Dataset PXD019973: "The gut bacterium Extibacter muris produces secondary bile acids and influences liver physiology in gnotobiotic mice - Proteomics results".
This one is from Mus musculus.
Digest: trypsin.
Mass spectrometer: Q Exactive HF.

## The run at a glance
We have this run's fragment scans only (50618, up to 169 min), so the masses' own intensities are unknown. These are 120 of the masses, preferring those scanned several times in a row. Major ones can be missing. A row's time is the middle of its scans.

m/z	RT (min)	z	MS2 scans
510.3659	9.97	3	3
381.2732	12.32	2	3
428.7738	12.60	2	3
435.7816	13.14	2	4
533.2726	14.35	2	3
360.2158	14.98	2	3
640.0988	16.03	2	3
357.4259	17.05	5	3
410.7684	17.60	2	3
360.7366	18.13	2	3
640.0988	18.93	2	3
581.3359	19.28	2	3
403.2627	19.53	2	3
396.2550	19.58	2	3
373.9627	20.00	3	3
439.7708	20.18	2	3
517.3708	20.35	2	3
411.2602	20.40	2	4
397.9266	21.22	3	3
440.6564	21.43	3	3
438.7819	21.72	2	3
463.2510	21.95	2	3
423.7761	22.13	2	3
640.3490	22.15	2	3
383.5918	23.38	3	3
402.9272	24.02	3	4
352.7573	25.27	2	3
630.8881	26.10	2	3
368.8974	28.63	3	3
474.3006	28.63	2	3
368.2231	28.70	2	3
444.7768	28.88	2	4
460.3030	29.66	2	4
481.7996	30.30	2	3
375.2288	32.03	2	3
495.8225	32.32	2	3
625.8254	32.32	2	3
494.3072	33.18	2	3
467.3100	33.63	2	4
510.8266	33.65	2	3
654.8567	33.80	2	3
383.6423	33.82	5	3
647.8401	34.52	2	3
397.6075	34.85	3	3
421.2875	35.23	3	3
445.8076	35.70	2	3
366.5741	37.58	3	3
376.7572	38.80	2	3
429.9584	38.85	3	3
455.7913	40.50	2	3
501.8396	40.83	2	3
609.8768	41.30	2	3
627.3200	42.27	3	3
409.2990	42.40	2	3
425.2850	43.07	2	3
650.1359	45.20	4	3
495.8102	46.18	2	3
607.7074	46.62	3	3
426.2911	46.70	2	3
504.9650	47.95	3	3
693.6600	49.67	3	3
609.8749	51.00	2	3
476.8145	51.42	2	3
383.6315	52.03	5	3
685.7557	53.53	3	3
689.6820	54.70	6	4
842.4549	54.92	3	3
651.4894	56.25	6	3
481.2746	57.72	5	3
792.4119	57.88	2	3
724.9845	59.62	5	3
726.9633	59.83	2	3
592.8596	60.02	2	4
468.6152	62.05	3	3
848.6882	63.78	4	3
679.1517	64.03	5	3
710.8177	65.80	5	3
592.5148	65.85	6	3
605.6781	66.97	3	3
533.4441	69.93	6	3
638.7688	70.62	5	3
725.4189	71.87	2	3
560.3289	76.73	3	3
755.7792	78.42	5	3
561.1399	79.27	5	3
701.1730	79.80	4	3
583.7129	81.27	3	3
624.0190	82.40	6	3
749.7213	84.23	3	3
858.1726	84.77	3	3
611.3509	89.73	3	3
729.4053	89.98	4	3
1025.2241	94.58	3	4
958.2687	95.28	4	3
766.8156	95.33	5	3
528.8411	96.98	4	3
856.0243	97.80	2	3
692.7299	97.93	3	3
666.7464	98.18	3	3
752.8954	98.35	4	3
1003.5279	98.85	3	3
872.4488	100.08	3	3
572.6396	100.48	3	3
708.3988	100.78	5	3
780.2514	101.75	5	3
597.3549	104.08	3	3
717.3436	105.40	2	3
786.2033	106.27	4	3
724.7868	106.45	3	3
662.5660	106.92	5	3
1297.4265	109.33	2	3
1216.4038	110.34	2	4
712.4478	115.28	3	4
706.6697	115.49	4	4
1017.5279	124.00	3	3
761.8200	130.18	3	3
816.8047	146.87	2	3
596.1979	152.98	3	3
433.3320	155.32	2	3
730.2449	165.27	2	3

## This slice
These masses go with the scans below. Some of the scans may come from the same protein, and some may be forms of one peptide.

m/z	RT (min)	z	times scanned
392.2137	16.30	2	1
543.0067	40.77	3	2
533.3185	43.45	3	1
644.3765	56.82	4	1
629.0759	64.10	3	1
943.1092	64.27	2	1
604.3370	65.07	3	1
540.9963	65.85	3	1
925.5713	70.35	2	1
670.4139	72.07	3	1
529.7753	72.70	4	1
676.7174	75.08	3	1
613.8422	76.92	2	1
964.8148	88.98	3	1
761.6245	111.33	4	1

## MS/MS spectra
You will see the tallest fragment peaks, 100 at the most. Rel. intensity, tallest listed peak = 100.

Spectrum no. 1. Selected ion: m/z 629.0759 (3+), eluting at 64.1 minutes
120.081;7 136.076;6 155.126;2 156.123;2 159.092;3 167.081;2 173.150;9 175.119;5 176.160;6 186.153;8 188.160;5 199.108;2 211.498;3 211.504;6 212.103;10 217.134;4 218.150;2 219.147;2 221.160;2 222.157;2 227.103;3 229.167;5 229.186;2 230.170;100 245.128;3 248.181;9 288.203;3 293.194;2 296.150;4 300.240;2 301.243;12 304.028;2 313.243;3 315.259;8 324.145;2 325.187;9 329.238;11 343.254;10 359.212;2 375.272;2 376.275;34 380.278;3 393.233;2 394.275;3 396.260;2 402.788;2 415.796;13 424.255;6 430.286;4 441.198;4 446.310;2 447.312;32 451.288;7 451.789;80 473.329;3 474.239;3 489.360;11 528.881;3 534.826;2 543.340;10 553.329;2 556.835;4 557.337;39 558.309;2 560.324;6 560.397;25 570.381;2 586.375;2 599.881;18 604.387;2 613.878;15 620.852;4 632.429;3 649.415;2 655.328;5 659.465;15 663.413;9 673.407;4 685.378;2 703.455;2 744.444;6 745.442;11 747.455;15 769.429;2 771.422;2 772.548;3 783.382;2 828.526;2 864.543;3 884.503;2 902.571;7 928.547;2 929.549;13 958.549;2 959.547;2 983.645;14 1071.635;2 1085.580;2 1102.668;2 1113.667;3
First choice: (tmt)-LSK(tmt)DPNIVIAK(tmt)
Match confidence: 99%
What each peak is:
ion	m/z
y1	376.275
y2	447.312
y3	560.397
y4	659.465
y5	772.548
y7	983.645
b1	343.254
b2	430.286
b3++	394.275
b4	902.571
b4++	451.789
b6	1113.667
b6++	557.337
b7++	613.878
b8++	663.413
a1	315.259
int PNI	325.187
int PNIV	424.255
int SK(tmt)D	560.324
tag ion	230.170

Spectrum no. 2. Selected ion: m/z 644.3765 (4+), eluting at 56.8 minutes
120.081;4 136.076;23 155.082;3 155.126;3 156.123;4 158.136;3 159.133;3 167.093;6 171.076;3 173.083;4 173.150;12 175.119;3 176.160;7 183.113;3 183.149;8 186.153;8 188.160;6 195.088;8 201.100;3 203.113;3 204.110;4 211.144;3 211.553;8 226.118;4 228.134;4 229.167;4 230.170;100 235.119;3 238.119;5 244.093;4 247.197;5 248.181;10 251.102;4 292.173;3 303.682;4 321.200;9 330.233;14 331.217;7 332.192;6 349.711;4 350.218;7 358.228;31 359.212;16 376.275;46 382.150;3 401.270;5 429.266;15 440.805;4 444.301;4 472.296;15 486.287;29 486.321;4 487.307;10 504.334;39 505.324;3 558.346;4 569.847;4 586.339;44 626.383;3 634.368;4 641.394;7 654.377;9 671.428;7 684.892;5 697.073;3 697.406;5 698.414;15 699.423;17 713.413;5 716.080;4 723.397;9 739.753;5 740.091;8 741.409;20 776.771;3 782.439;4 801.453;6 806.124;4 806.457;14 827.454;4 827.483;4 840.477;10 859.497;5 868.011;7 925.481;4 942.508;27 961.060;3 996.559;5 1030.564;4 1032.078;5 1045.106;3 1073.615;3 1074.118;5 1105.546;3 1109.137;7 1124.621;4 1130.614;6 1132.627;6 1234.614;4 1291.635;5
First choice: (tmt)-QAGPASVPLRTEEEFK(tmt)K(tmt)
Match confidence: 99%
What each peak is:
ion	m/z
y1	376.275
y3++	440.805
y4++	505.324
y5++	569.847
y6++	634.368
y7++	684.892
y10++	868.011
y12++	961.060
y14++	1045.106
y14+++	697.073
y15++	1073.615
y15+++	716.080
y16++	1109.137
y16+++	739.753
b1	358.228
b2	429.266
b3	486.287
b5	654.377
b6	741.409
b7	840.477
y10-NH3++	859.497
b6-H2O	723.397
a1	330.233
a2	401.270
a5	626.383
a6	713.413
int AGP	226.118
F immonium	120.081
tag ion	230.170
y14+++ isotope	697.406
y16+++ isotope	740.091
y15++ isotope	1074.118
Looks chimeric with: (tmt)-EINLQDYEGHQK(tmt) (3+), giving b2 472.296, y2 504.334, b3 586.339, y3 641.394, y4 698.414, b4 699.423, y5 827.454, b5 827.483, b6 942.508, y7 1105.546, b8 1234.614, b9 1291.635

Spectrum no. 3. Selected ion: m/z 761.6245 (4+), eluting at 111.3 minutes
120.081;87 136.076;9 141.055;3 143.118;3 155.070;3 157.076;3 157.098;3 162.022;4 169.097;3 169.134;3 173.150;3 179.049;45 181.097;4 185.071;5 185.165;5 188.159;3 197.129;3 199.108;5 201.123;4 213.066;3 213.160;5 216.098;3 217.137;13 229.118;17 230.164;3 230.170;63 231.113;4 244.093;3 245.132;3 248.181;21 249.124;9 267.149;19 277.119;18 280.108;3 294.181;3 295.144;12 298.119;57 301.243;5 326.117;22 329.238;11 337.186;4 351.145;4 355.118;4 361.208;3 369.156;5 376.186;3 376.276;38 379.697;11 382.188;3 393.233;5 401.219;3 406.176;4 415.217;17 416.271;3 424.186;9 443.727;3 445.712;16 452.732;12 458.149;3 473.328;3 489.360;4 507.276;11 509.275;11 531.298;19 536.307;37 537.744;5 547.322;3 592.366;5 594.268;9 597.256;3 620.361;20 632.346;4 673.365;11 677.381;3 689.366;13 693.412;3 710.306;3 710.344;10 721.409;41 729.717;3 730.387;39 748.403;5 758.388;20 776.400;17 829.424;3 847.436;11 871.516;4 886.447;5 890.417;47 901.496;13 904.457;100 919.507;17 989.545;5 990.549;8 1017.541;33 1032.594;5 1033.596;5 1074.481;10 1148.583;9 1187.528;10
First choice: (tmt)-VSDTGSAGLM(ox)LVEFFAPWC(cam)GHC(cam)K(tmt)
Match confidence: 55%
Other candidates: (tmt)-VSDTGSAGLMLVEFFAPW(ox)C(cam)GHC(cam)K(tmt), probability 40%
These differ only in where the modification sits.
What each peak is (best match):
ion	m/z
y1	376.276
y2	536.307
y3	673.365
y3++	337.186
y4	730.387
y5	890.417
y5++	445.712
b1	329.238
b2	416.271
b3	531.298
b4	632.346
b5	689.366
b6	776.400
b7	847.436
b8	904.457
b9	1017.541
b6-H2O	758.388
b7-H2O	829.424
b8-H2O	886.447
a1	301.243
a6	748.403
a9	989.545
int AP	169.097
int LV-CO	185.165
int VE-CO	201.123
int LV	213.160
int GSA	216.098
int VE	229.118
int EF-CO	249.124
int FF-CO	267.149
int EF	277.119
int FF	295.144
int C(cam)GH	355.118
int VEF	376.186
int EFF-H2O	406.176
int EFF	424.186
F immonium	120.081
tag ion	230.170

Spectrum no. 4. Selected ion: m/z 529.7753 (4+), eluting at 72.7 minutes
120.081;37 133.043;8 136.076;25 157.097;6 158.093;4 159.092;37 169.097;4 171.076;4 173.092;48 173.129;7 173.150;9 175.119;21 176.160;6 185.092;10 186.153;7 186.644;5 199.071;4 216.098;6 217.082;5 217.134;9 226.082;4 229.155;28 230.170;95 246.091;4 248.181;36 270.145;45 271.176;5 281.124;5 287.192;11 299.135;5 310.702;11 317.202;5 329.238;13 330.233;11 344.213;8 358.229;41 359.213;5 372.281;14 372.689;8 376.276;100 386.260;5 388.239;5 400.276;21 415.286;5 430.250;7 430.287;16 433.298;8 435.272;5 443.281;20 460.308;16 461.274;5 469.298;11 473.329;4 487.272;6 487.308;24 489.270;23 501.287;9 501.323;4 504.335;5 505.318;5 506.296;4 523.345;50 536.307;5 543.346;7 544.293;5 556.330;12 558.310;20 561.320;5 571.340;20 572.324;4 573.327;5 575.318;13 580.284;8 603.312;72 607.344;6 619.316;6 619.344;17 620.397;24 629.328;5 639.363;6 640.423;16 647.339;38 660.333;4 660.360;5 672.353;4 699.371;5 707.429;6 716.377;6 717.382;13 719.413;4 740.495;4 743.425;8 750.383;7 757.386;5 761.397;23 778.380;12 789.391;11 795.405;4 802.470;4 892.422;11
First choice: (tmt)-GISC(cam)MNTTVSESPFK(tmt)
Match confidence: 99%
What each peak is:
ion	m/z
y1	376.276
y2	523.345
y3	620.397
y3++	310.702
y4	707.429
b1	287.192
b2	400.276
b3	487.308
b4	647.339
b5	778.380
b6	892.422
b3-H2O	469.298
b4-H2O	629.328
a2	372.281
a4	619.344
a5	750.383
F immonium	120.081
C(cam) immonium	133.043
tag ion	230.170

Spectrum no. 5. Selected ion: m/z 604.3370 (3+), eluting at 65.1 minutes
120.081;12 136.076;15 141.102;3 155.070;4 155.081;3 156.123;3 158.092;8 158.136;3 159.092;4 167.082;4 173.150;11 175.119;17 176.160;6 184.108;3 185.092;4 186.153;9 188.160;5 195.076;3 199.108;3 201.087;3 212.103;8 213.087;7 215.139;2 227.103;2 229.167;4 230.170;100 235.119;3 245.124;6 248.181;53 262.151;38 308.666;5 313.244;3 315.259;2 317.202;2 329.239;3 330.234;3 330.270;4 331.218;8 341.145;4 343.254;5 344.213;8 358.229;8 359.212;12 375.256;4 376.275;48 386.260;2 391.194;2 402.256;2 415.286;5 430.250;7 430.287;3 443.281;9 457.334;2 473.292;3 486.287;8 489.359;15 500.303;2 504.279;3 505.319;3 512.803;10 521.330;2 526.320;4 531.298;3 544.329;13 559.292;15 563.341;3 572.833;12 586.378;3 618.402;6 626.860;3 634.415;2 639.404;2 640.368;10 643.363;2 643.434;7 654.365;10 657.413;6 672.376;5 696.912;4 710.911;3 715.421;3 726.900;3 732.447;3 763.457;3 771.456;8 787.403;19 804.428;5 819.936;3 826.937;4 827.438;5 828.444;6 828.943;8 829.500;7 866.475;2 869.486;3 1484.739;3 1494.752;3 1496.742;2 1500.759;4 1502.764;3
First choice: (tmt)-EAELDK(tmt)YLESR
Match confidence: 99%
What each peak is:
ion	m/z
y1	175.119
y2	262.151
y3	391.194
y4	504.279
y6++	512.803
y8++	626.860
y10++	726.900
b1	359.212
b2	430.250
b3	559.292
b4	672.376
b5	787.403
b6++	572.833
b7++	654.365
b8++	710.911
y1-NH3	158.092
y2-NH3	245.124
a1	331.218
a2	402.256
a3	531.298
int LDK(tmt)	586.378
int K(tmt)YL	634.415
int ELDK(tmt)	715.421
int K(tmt)YLE	763.457
Y immonium	136.076
tag ion	230.170

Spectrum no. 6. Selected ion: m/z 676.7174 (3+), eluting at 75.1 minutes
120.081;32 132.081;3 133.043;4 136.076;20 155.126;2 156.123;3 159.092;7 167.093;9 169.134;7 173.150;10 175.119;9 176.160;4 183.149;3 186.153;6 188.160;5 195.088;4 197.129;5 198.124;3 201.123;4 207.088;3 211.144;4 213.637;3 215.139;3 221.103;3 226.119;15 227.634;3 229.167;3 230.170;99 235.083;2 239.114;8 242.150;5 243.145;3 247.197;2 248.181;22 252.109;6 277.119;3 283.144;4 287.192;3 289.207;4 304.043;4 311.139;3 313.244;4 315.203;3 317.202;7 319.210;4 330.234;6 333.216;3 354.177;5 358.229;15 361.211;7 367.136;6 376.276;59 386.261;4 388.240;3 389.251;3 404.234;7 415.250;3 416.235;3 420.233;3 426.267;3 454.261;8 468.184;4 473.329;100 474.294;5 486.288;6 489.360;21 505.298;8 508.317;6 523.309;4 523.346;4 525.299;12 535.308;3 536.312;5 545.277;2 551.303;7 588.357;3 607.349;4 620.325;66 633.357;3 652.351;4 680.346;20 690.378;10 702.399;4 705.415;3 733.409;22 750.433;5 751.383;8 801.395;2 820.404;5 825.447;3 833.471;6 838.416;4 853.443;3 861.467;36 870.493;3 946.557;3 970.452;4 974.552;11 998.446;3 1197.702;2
First choice: not identified

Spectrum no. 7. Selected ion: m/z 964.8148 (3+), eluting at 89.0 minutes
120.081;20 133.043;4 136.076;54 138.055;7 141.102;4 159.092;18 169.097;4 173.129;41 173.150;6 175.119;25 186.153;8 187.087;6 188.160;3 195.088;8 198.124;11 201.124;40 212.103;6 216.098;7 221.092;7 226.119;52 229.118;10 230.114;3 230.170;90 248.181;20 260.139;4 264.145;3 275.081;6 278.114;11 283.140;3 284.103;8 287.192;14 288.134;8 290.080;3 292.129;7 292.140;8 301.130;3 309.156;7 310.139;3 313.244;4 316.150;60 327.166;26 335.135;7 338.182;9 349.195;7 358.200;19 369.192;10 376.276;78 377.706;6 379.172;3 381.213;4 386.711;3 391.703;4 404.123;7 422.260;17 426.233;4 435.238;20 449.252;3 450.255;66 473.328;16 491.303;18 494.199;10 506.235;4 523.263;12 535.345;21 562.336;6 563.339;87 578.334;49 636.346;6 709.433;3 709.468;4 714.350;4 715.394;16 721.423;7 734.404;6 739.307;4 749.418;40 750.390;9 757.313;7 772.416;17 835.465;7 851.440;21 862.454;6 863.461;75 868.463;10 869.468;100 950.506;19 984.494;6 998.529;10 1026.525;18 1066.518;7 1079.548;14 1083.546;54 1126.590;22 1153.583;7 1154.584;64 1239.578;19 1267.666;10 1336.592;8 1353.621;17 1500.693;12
First choice: (tmt)-GYIWNYGAIPQTWEDPGHSDK(tmt)
Match confidence: 99%
What each peak is:
ion	m/z
y1	376.276
y2	491.303
y3	578.334
y4	715.394
y4++	358.200
y5	772.416
y5++	386.711
y6	869.468
y6++	435.238
y7	984.494
b1	287.192
b2	450.255
b3	563.339
b4	749.418
b5	863.461
b6	1026.525
b7	1083.546
b8	1154.584
b9	1267.666
y4-H2O++	349.195
y5-H2O++	377.706
y6-H2O++	426.233
b7-NH3	1066.518
a2	422.260
a3	535.345
a4	721.423
a5	835.465
a6	998.529
a8	1126.590
int GH	195.088
int PQ-CO	198.124
int QT-H2O	212.103
int YG	221.092
int PQ	226.119
int QT	230.114
int TW-CO	260.139
int NY	278.114
int TW	288.134
int YGA	292.129
int PGH	292.140
int WN	301.130
int PQT-H2O	309.156
int PQT	327.166
int NYG	335.135
int PGHS	379.172
int PGHSD	494.199
int PQTWED	757.313
Y immonium	136.076
W immonium	159.092
tag ion	230.170

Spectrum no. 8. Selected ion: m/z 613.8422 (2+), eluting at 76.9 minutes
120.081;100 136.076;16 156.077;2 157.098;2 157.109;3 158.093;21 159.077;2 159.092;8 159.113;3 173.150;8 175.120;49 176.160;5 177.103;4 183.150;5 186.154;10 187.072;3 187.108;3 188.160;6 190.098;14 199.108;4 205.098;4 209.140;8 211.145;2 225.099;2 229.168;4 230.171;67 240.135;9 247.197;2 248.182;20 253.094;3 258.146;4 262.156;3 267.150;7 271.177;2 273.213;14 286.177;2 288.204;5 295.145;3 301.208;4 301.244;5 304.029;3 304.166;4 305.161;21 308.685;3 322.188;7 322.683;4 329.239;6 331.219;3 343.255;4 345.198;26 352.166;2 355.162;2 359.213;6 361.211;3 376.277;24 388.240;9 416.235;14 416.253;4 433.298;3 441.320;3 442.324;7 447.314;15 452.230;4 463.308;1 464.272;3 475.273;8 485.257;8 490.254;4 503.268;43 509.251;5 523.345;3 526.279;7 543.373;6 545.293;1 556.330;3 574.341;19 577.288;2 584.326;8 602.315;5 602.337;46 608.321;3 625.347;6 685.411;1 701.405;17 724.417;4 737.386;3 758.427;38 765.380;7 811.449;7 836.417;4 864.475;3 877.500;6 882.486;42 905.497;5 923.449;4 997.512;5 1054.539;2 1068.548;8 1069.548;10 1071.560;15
First choice: (tmt)-DASVVGFFR
Match confidence: 99%
What each peak is:
ion	m/z
y1	175.120
y2	322.188
y4	526.279
y5	625.347
y6	724.417
y7	811.449
y8	882.486
b1	345.198
b2	416.235
b3	503.268
b4	602.337
b5	701.405
b6	758.427
b7	905.497
y1-H2O	157.109
y1-NH3	158.093
y2-NH3	305.161
y3-NH3	452.230
y4-NH3	509.251
y5-NH3	608.321
y8-H2O	864.475
b3-H2O	485.257
b4-H2O	584.326
a2	388.240
a3	475.273
a4	574.341
a7	877.500
int VG	157.098
int AS	159.077
int SV-CO	159.113
int GF-CO	177.103
int SV	187.108
int GF	205.098
int ASV-H2O	240.135
int ASV	258.146
int FF-CO	267.150
int SVV	286.177
int FF	295.145
int VGF	304.166
int GFF	352.166
F immonium	120.081
tag ion	230.171

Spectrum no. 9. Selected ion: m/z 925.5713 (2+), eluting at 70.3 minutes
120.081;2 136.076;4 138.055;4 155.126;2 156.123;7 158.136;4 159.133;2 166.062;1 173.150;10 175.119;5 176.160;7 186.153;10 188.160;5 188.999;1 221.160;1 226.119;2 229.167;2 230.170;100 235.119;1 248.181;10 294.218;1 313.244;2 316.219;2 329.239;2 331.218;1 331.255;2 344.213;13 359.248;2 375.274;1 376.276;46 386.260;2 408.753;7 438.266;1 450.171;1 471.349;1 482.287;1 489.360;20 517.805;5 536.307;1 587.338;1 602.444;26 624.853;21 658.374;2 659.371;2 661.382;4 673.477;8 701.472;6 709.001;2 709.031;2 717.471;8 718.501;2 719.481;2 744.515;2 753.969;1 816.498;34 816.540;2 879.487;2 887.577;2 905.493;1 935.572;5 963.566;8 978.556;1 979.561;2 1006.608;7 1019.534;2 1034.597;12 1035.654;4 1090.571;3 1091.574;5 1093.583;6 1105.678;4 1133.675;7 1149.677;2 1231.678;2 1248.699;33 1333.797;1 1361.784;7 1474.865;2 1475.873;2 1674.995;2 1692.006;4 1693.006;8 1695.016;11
First choice: (tmt)-NK(tmt)DFAVDIIK(tmt)
Match confidence: 99%
What each peak is:
ion	m/z
y1	376.276
y2	489.360
y3	602.444
y4	717.471
y5	816.540
y6	887.577
y8	1149.677
y9++	753.969
b1	344.213
b2	701.472
b3	816.498
b4	963.566
b5	1034.597
b5++	517.805
b6	1133.675
b7	1248.699
b7++	624.853
b8	1361.784
b9	1474.865
y1-NH3	359.248
y2-H2O	471.349
b7-NH3	1231.678
a1	316.219
a2	673.477
a4	935.572
a5	1006.608
a6	1105.678
a8	1333.797
F immonium	120.081
tag ion	230.170
b9 isotope	1475.873

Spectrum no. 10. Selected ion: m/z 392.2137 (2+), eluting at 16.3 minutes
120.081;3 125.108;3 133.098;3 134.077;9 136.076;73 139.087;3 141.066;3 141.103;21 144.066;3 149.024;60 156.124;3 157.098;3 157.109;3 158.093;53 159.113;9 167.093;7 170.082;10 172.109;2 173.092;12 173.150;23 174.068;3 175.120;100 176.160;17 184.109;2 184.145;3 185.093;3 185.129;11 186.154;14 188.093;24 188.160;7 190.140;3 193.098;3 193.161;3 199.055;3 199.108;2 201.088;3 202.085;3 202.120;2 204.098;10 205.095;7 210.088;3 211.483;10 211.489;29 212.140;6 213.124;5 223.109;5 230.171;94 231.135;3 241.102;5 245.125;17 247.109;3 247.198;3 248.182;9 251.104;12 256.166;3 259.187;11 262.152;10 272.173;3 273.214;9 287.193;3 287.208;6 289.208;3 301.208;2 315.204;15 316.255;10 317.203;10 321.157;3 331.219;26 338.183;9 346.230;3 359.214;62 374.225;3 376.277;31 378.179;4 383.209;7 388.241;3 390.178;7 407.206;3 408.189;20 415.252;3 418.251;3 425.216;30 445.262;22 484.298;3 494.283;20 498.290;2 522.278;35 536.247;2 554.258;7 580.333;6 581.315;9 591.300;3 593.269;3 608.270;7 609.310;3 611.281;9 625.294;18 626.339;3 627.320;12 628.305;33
First choice: no reliable match

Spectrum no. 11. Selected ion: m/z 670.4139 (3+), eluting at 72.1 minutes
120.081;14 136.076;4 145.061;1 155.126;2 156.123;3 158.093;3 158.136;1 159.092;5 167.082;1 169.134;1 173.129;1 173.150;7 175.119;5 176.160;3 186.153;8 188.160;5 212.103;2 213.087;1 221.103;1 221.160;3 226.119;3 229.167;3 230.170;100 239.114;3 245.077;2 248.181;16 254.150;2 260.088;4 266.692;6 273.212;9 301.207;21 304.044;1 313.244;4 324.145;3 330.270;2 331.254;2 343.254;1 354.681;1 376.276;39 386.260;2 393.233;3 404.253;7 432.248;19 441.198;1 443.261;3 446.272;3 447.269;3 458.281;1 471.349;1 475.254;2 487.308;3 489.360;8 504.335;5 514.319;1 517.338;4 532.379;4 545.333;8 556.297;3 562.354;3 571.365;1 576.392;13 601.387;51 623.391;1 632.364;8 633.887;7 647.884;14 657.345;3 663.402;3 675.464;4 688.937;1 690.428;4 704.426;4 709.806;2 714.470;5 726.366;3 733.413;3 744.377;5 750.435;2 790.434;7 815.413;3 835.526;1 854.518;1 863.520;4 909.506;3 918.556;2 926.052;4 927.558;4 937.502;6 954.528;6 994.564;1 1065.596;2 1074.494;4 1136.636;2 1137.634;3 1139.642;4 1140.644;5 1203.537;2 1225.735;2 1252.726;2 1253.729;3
First choice: (tmt)-AMLSTGFK(tmt)IPQK(tmt) isolated at M+1
Match confidence: 90%
What each peak is:
ion	m/z
y1	376.276
y2	504.335
y3	601.387
y4	714.470
y8++	688.937
y11++	854.518
b1	301.207
b2	432.248
b3	545.333
b4	632.364
b5	733.413
b6	790.434
b7	937.502
b8++	647.884
b9++	704.426
y2-NH3	487.308
a1	273.212
a2	404.253
a3	517.338
a7	909.506
int GFK(tmt)	562.354
int TGFK(tmt)	663.402
F immonium	120.081
tag ion	230.170

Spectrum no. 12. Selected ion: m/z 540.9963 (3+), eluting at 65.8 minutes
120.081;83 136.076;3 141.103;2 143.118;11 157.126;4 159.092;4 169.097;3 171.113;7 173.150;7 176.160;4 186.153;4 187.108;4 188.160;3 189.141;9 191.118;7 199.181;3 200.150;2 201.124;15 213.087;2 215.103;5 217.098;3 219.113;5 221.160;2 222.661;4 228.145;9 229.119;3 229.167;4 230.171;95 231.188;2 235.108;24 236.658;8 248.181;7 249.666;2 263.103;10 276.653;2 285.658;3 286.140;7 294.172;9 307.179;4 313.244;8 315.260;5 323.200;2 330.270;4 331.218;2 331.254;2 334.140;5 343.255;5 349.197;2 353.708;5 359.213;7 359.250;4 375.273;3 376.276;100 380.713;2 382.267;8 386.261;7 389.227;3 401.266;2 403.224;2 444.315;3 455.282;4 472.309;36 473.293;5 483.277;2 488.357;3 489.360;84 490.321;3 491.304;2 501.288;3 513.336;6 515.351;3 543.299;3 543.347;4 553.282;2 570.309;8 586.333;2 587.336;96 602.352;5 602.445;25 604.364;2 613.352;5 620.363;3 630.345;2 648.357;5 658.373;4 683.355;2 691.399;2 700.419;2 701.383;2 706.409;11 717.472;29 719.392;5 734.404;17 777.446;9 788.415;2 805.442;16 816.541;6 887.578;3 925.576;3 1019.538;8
Compared with scan 9, the neutral mass is about 229.16 Da lighter. Shared peaks include scan 9's y1, y2, y3, y4, y5 and y6. Moved by the same mass, divided by the ion's charge: that scan's b2 to 472.309, b3 to 587.336, b4 to 734.404, b5 to 805.442, b5++ to 403.224.
First choice: NK(tmt)DFAVDIIK(tmt)
Match confidence: 99%
What each peak is:
ion	m/z
y1	376.276
y2	489.360
y3	602.445
y4	717.472
y5	816.541
y6	887.578
b2	472.309
b2++	236.658
b3	587.336
b3++	294.172
b4	734.404
b5	805.442
b5++	403.224
b7	1019.538
y1-NH3	359.250
b2-NH3	455.282
b2-NH3++	228.145
b3-NH3	570.309
b3-NH3++	285.658
b5-NH3	788.415
a2	444.315
a4	706.409
a5	777.446
int AV-CO	143.118
int AV	171.113
int VD-CO	187.108
int FA-CO	191.118
int DI-CO	201.124
int VD	215.103
int FA	219.113
int DI	229.119
int DF-CO	235.108
int DF	263.103
int AVD	286.140
int DFA	334.140
int K(tmt)D	473.293
int K(tmt)DF	620.363
int K(tmt)DFA	691.399
F immonium	120.081
tag ion	230.171

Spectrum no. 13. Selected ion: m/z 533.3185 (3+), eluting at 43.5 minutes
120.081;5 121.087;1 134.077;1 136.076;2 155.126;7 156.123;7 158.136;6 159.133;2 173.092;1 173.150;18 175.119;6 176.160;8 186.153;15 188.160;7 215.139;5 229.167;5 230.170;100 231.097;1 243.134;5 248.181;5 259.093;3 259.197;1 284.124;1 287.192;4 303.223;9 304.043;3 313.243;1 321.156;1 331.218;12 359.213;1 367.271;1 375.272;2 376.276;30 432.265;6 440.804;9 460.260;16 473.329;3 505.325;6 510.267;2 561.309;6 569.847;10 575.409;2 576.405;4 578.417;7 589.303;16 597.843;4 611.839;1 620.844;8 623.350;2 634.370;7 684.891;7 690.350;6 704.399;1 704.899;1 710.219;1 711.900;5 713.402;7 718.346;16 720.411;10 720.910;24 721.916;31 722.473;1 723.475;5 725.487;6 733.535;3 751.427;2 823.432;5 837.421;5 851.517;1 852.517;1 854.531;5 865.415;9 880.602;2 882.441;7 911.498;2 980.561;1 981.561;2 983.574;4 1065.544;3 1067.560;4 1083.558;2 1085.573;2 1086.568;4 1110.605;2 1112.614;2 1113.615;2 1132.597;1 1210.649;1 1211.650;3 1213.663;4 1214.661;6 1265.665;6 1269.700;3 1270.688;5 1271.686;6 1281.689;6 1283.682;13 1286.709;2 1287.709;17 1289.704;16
Relative to scan 2, the neutral mass is about 976.54 Da lighter. Recurring here: scan 2's y1, y3++, y4++, y5++ and y6++.
First choice: (tmt)-TEEEFK(tmt)K(tmt)
Match confidence: 99%
What each peak is:
ion	m/z
y1	376.276
y2	733.535
y2++	367.271
y3	880.602
y3++	440.804
y4++	505.325
y5++	569.847
y6++	634.370
b1	331.218
b2	460.260
b3	589.303
b4	718.346
b5	865.415
b6++	611.839
a1	303.223
a2	432.265
a3	561.309
a4	690.350
a5	837.421
F immonium	120.081
tag ion	230.170

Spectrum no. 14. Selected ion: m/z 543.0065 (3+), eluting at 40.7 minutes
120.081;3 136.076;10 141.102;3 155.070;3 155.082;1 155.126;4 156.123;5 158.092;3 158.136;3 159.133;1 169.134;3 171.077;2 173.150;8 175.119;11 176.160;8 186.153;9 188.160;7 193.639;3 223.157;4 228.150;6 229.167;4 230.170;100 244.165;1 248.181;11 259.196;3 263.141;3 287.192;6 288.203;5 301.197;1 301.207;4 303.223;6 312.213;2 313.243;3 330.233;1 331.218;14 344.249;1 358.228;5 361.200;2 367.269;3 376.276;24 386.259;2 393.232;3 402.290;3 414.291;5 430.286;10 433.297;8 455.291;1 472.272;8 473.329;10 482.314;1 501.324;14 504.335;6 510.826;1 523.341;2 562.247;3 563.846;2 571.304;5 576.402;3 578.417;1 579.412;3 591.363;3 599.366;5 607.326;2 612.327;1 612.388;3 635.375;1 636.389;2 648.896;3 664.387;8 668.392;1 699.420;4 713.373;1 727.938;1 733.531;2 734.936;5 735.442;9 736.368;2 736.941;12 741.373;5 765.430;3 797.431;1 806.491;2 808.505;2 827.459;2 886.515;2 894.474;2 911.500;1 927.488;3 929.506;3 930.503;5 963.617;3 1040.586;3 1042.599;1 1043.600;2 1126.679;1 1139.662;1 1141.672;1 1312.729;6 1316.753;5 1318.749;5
First choice: (tmt)-TVAYTEK(tmt)K(tmt)
Match confidence: 99%
What each peak is:
ion	m/z
y1	376.276
y2	733.531
y2++	367.269
y4	963.617
y4++	482.314
y5	1126.679
y5++	563.846
y6++	599.366
y7++	648.896
b1	331.218
b2	430.286
b3	501.324
b4	664.387
b5	765.430
b6	894.474
a1	303.223
a2	402.290
a3	473.329
a4	636.389
Y immonium	136.076
tag ion	230.170

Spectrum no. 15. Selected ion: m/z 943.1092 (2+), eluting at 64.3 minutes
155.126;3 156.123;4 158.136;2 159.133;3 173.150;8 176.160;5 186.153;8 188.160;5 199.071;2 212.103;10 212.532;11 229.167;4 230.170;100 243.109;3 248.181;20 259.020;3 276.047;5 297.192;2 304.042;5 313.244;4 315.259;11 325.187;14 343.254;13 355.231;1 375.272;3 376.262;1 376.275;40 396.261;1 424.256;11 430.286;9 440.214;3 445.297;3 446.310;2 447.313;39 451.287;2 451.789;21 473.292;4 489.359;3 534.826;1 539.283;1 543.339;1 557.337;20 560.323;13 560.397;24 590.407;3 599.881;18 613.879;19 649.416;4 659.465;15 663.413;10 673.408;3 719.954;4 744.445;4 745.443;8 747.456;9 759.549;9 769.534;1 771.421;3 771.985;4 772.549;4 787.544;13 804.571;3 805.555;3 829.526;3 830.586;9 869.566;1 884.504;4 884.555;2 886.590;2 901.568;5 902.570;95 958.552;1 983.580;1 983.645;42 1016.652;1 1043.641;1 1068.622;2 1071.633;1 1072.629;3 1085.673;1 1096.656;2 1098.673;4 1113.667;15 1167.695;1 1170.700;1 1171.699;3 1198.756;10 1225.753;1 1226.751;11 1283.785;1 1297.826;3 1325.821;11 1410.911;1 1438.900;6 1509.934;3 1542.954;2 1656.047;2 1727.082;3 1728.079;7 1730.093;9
Same neutral mass as scan 1, at another charge and at about the same time. The peaks in common include scan 1's b7++, b8++, y1, y2, y3, y4, y5 and y7.
First choice: (tmt)-LSK(tmt)DPNIVIAK(tmt)
Match confidence: 99%
What each peak is:
ion	m/z
y1	376.275
y2	447.313
y3	560.397
y4	659.465
y5	772.549
y6	886.590
y7	983.645
y8	1098.673
y10	1542.954
y10++	771.985
b1	343.254
b2	430.286
b3	787.544
b4	902.570
b6	1113.667
b6++	557.337
b7	1226.751
b7++	613.879
b8	1325.821
b8++	663.413
b9	1438.900
b9++	719.954
b10	1509.934
y6-NH3	869.566
b3-H2O	769.534
b4-H2O	884.555
a1	315.259
a3	759.549
a6	1085.673
a7	1198.756
a8	1297.826
a9	1410.911
int PN	212.103
int PNI	325.187
int PNIV	424.256
int DPNI	440.214
int SK(tmt)	445.297
int K(tmt)D	473.292
int SK(tmt)D	560.323
tag ion	230.170

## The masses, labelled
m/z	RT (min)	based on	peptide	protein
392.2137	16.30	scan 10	no label	-
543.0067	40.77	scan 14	(tmt)-TVAYTEK(tmt)K(tmt)	Pdia3
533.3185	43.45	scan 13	(tmt)-TEEEFK(tmt)K(tmt)	Pdia3
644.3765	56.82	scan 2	(tmt)-QAGPASVPLRTEEEFK(tmt)K(tmt)	Pdia3
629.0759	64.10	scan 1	(tmt)-LSK(tmt)DPNIVIAK(tmt)	Pdia3
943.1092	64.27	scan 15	(tmt)-LSK(tmt)DPNIVIAK(tmt)	Pdia3
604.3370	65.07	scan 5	(tmt)-EAELDK(tmt)YLESR	Ppm1a
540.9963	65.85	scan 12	NK(tmt)DFAVDIIK(tmt)	Ppa1
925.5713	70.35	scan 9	(tmt)-NK(tmt)DFAVDIIK(tmt)	Ppa1
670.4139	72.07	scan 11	(tmt)-AMLSTGFK(tmt)IPQK(tmt) isolated at M+1	Cps1
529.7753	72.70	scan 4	(tmt)-GISC(cam)MNTTVSESPFK(tmt)	Ppa1
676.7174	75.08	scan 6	no label	-
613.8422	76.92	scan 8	(tmt)-DASVVGFFR	Pdia3
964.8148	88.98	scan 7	(tmt)-GYIWNYGAIPQTWEDPGHSDK(tmt)	Ppa1
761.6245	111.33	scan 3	(tmt)-VSDTGSAGLM(ox)LVEFFAPWC(cam)GHC(cam)K(tmt) (site uncertain)	Pdia3

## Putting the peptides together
- Scans 1, 2, 3, 8, 13, 14 and 15: 6 peptides of Protein disulfide-isomerase A3 (Pdia3, P27773). These scans cover residues 39-61, 131-147, 153-161, 219-226 and 423-433 of its 505 residues.
- Scans 4, 7, 9 and 12: 3 peptides of Inorganic pyrophosphatase (Ppa1, Q9D819). These scans cover residues 89-109, 212-221 and 239-253 of its 289 residues.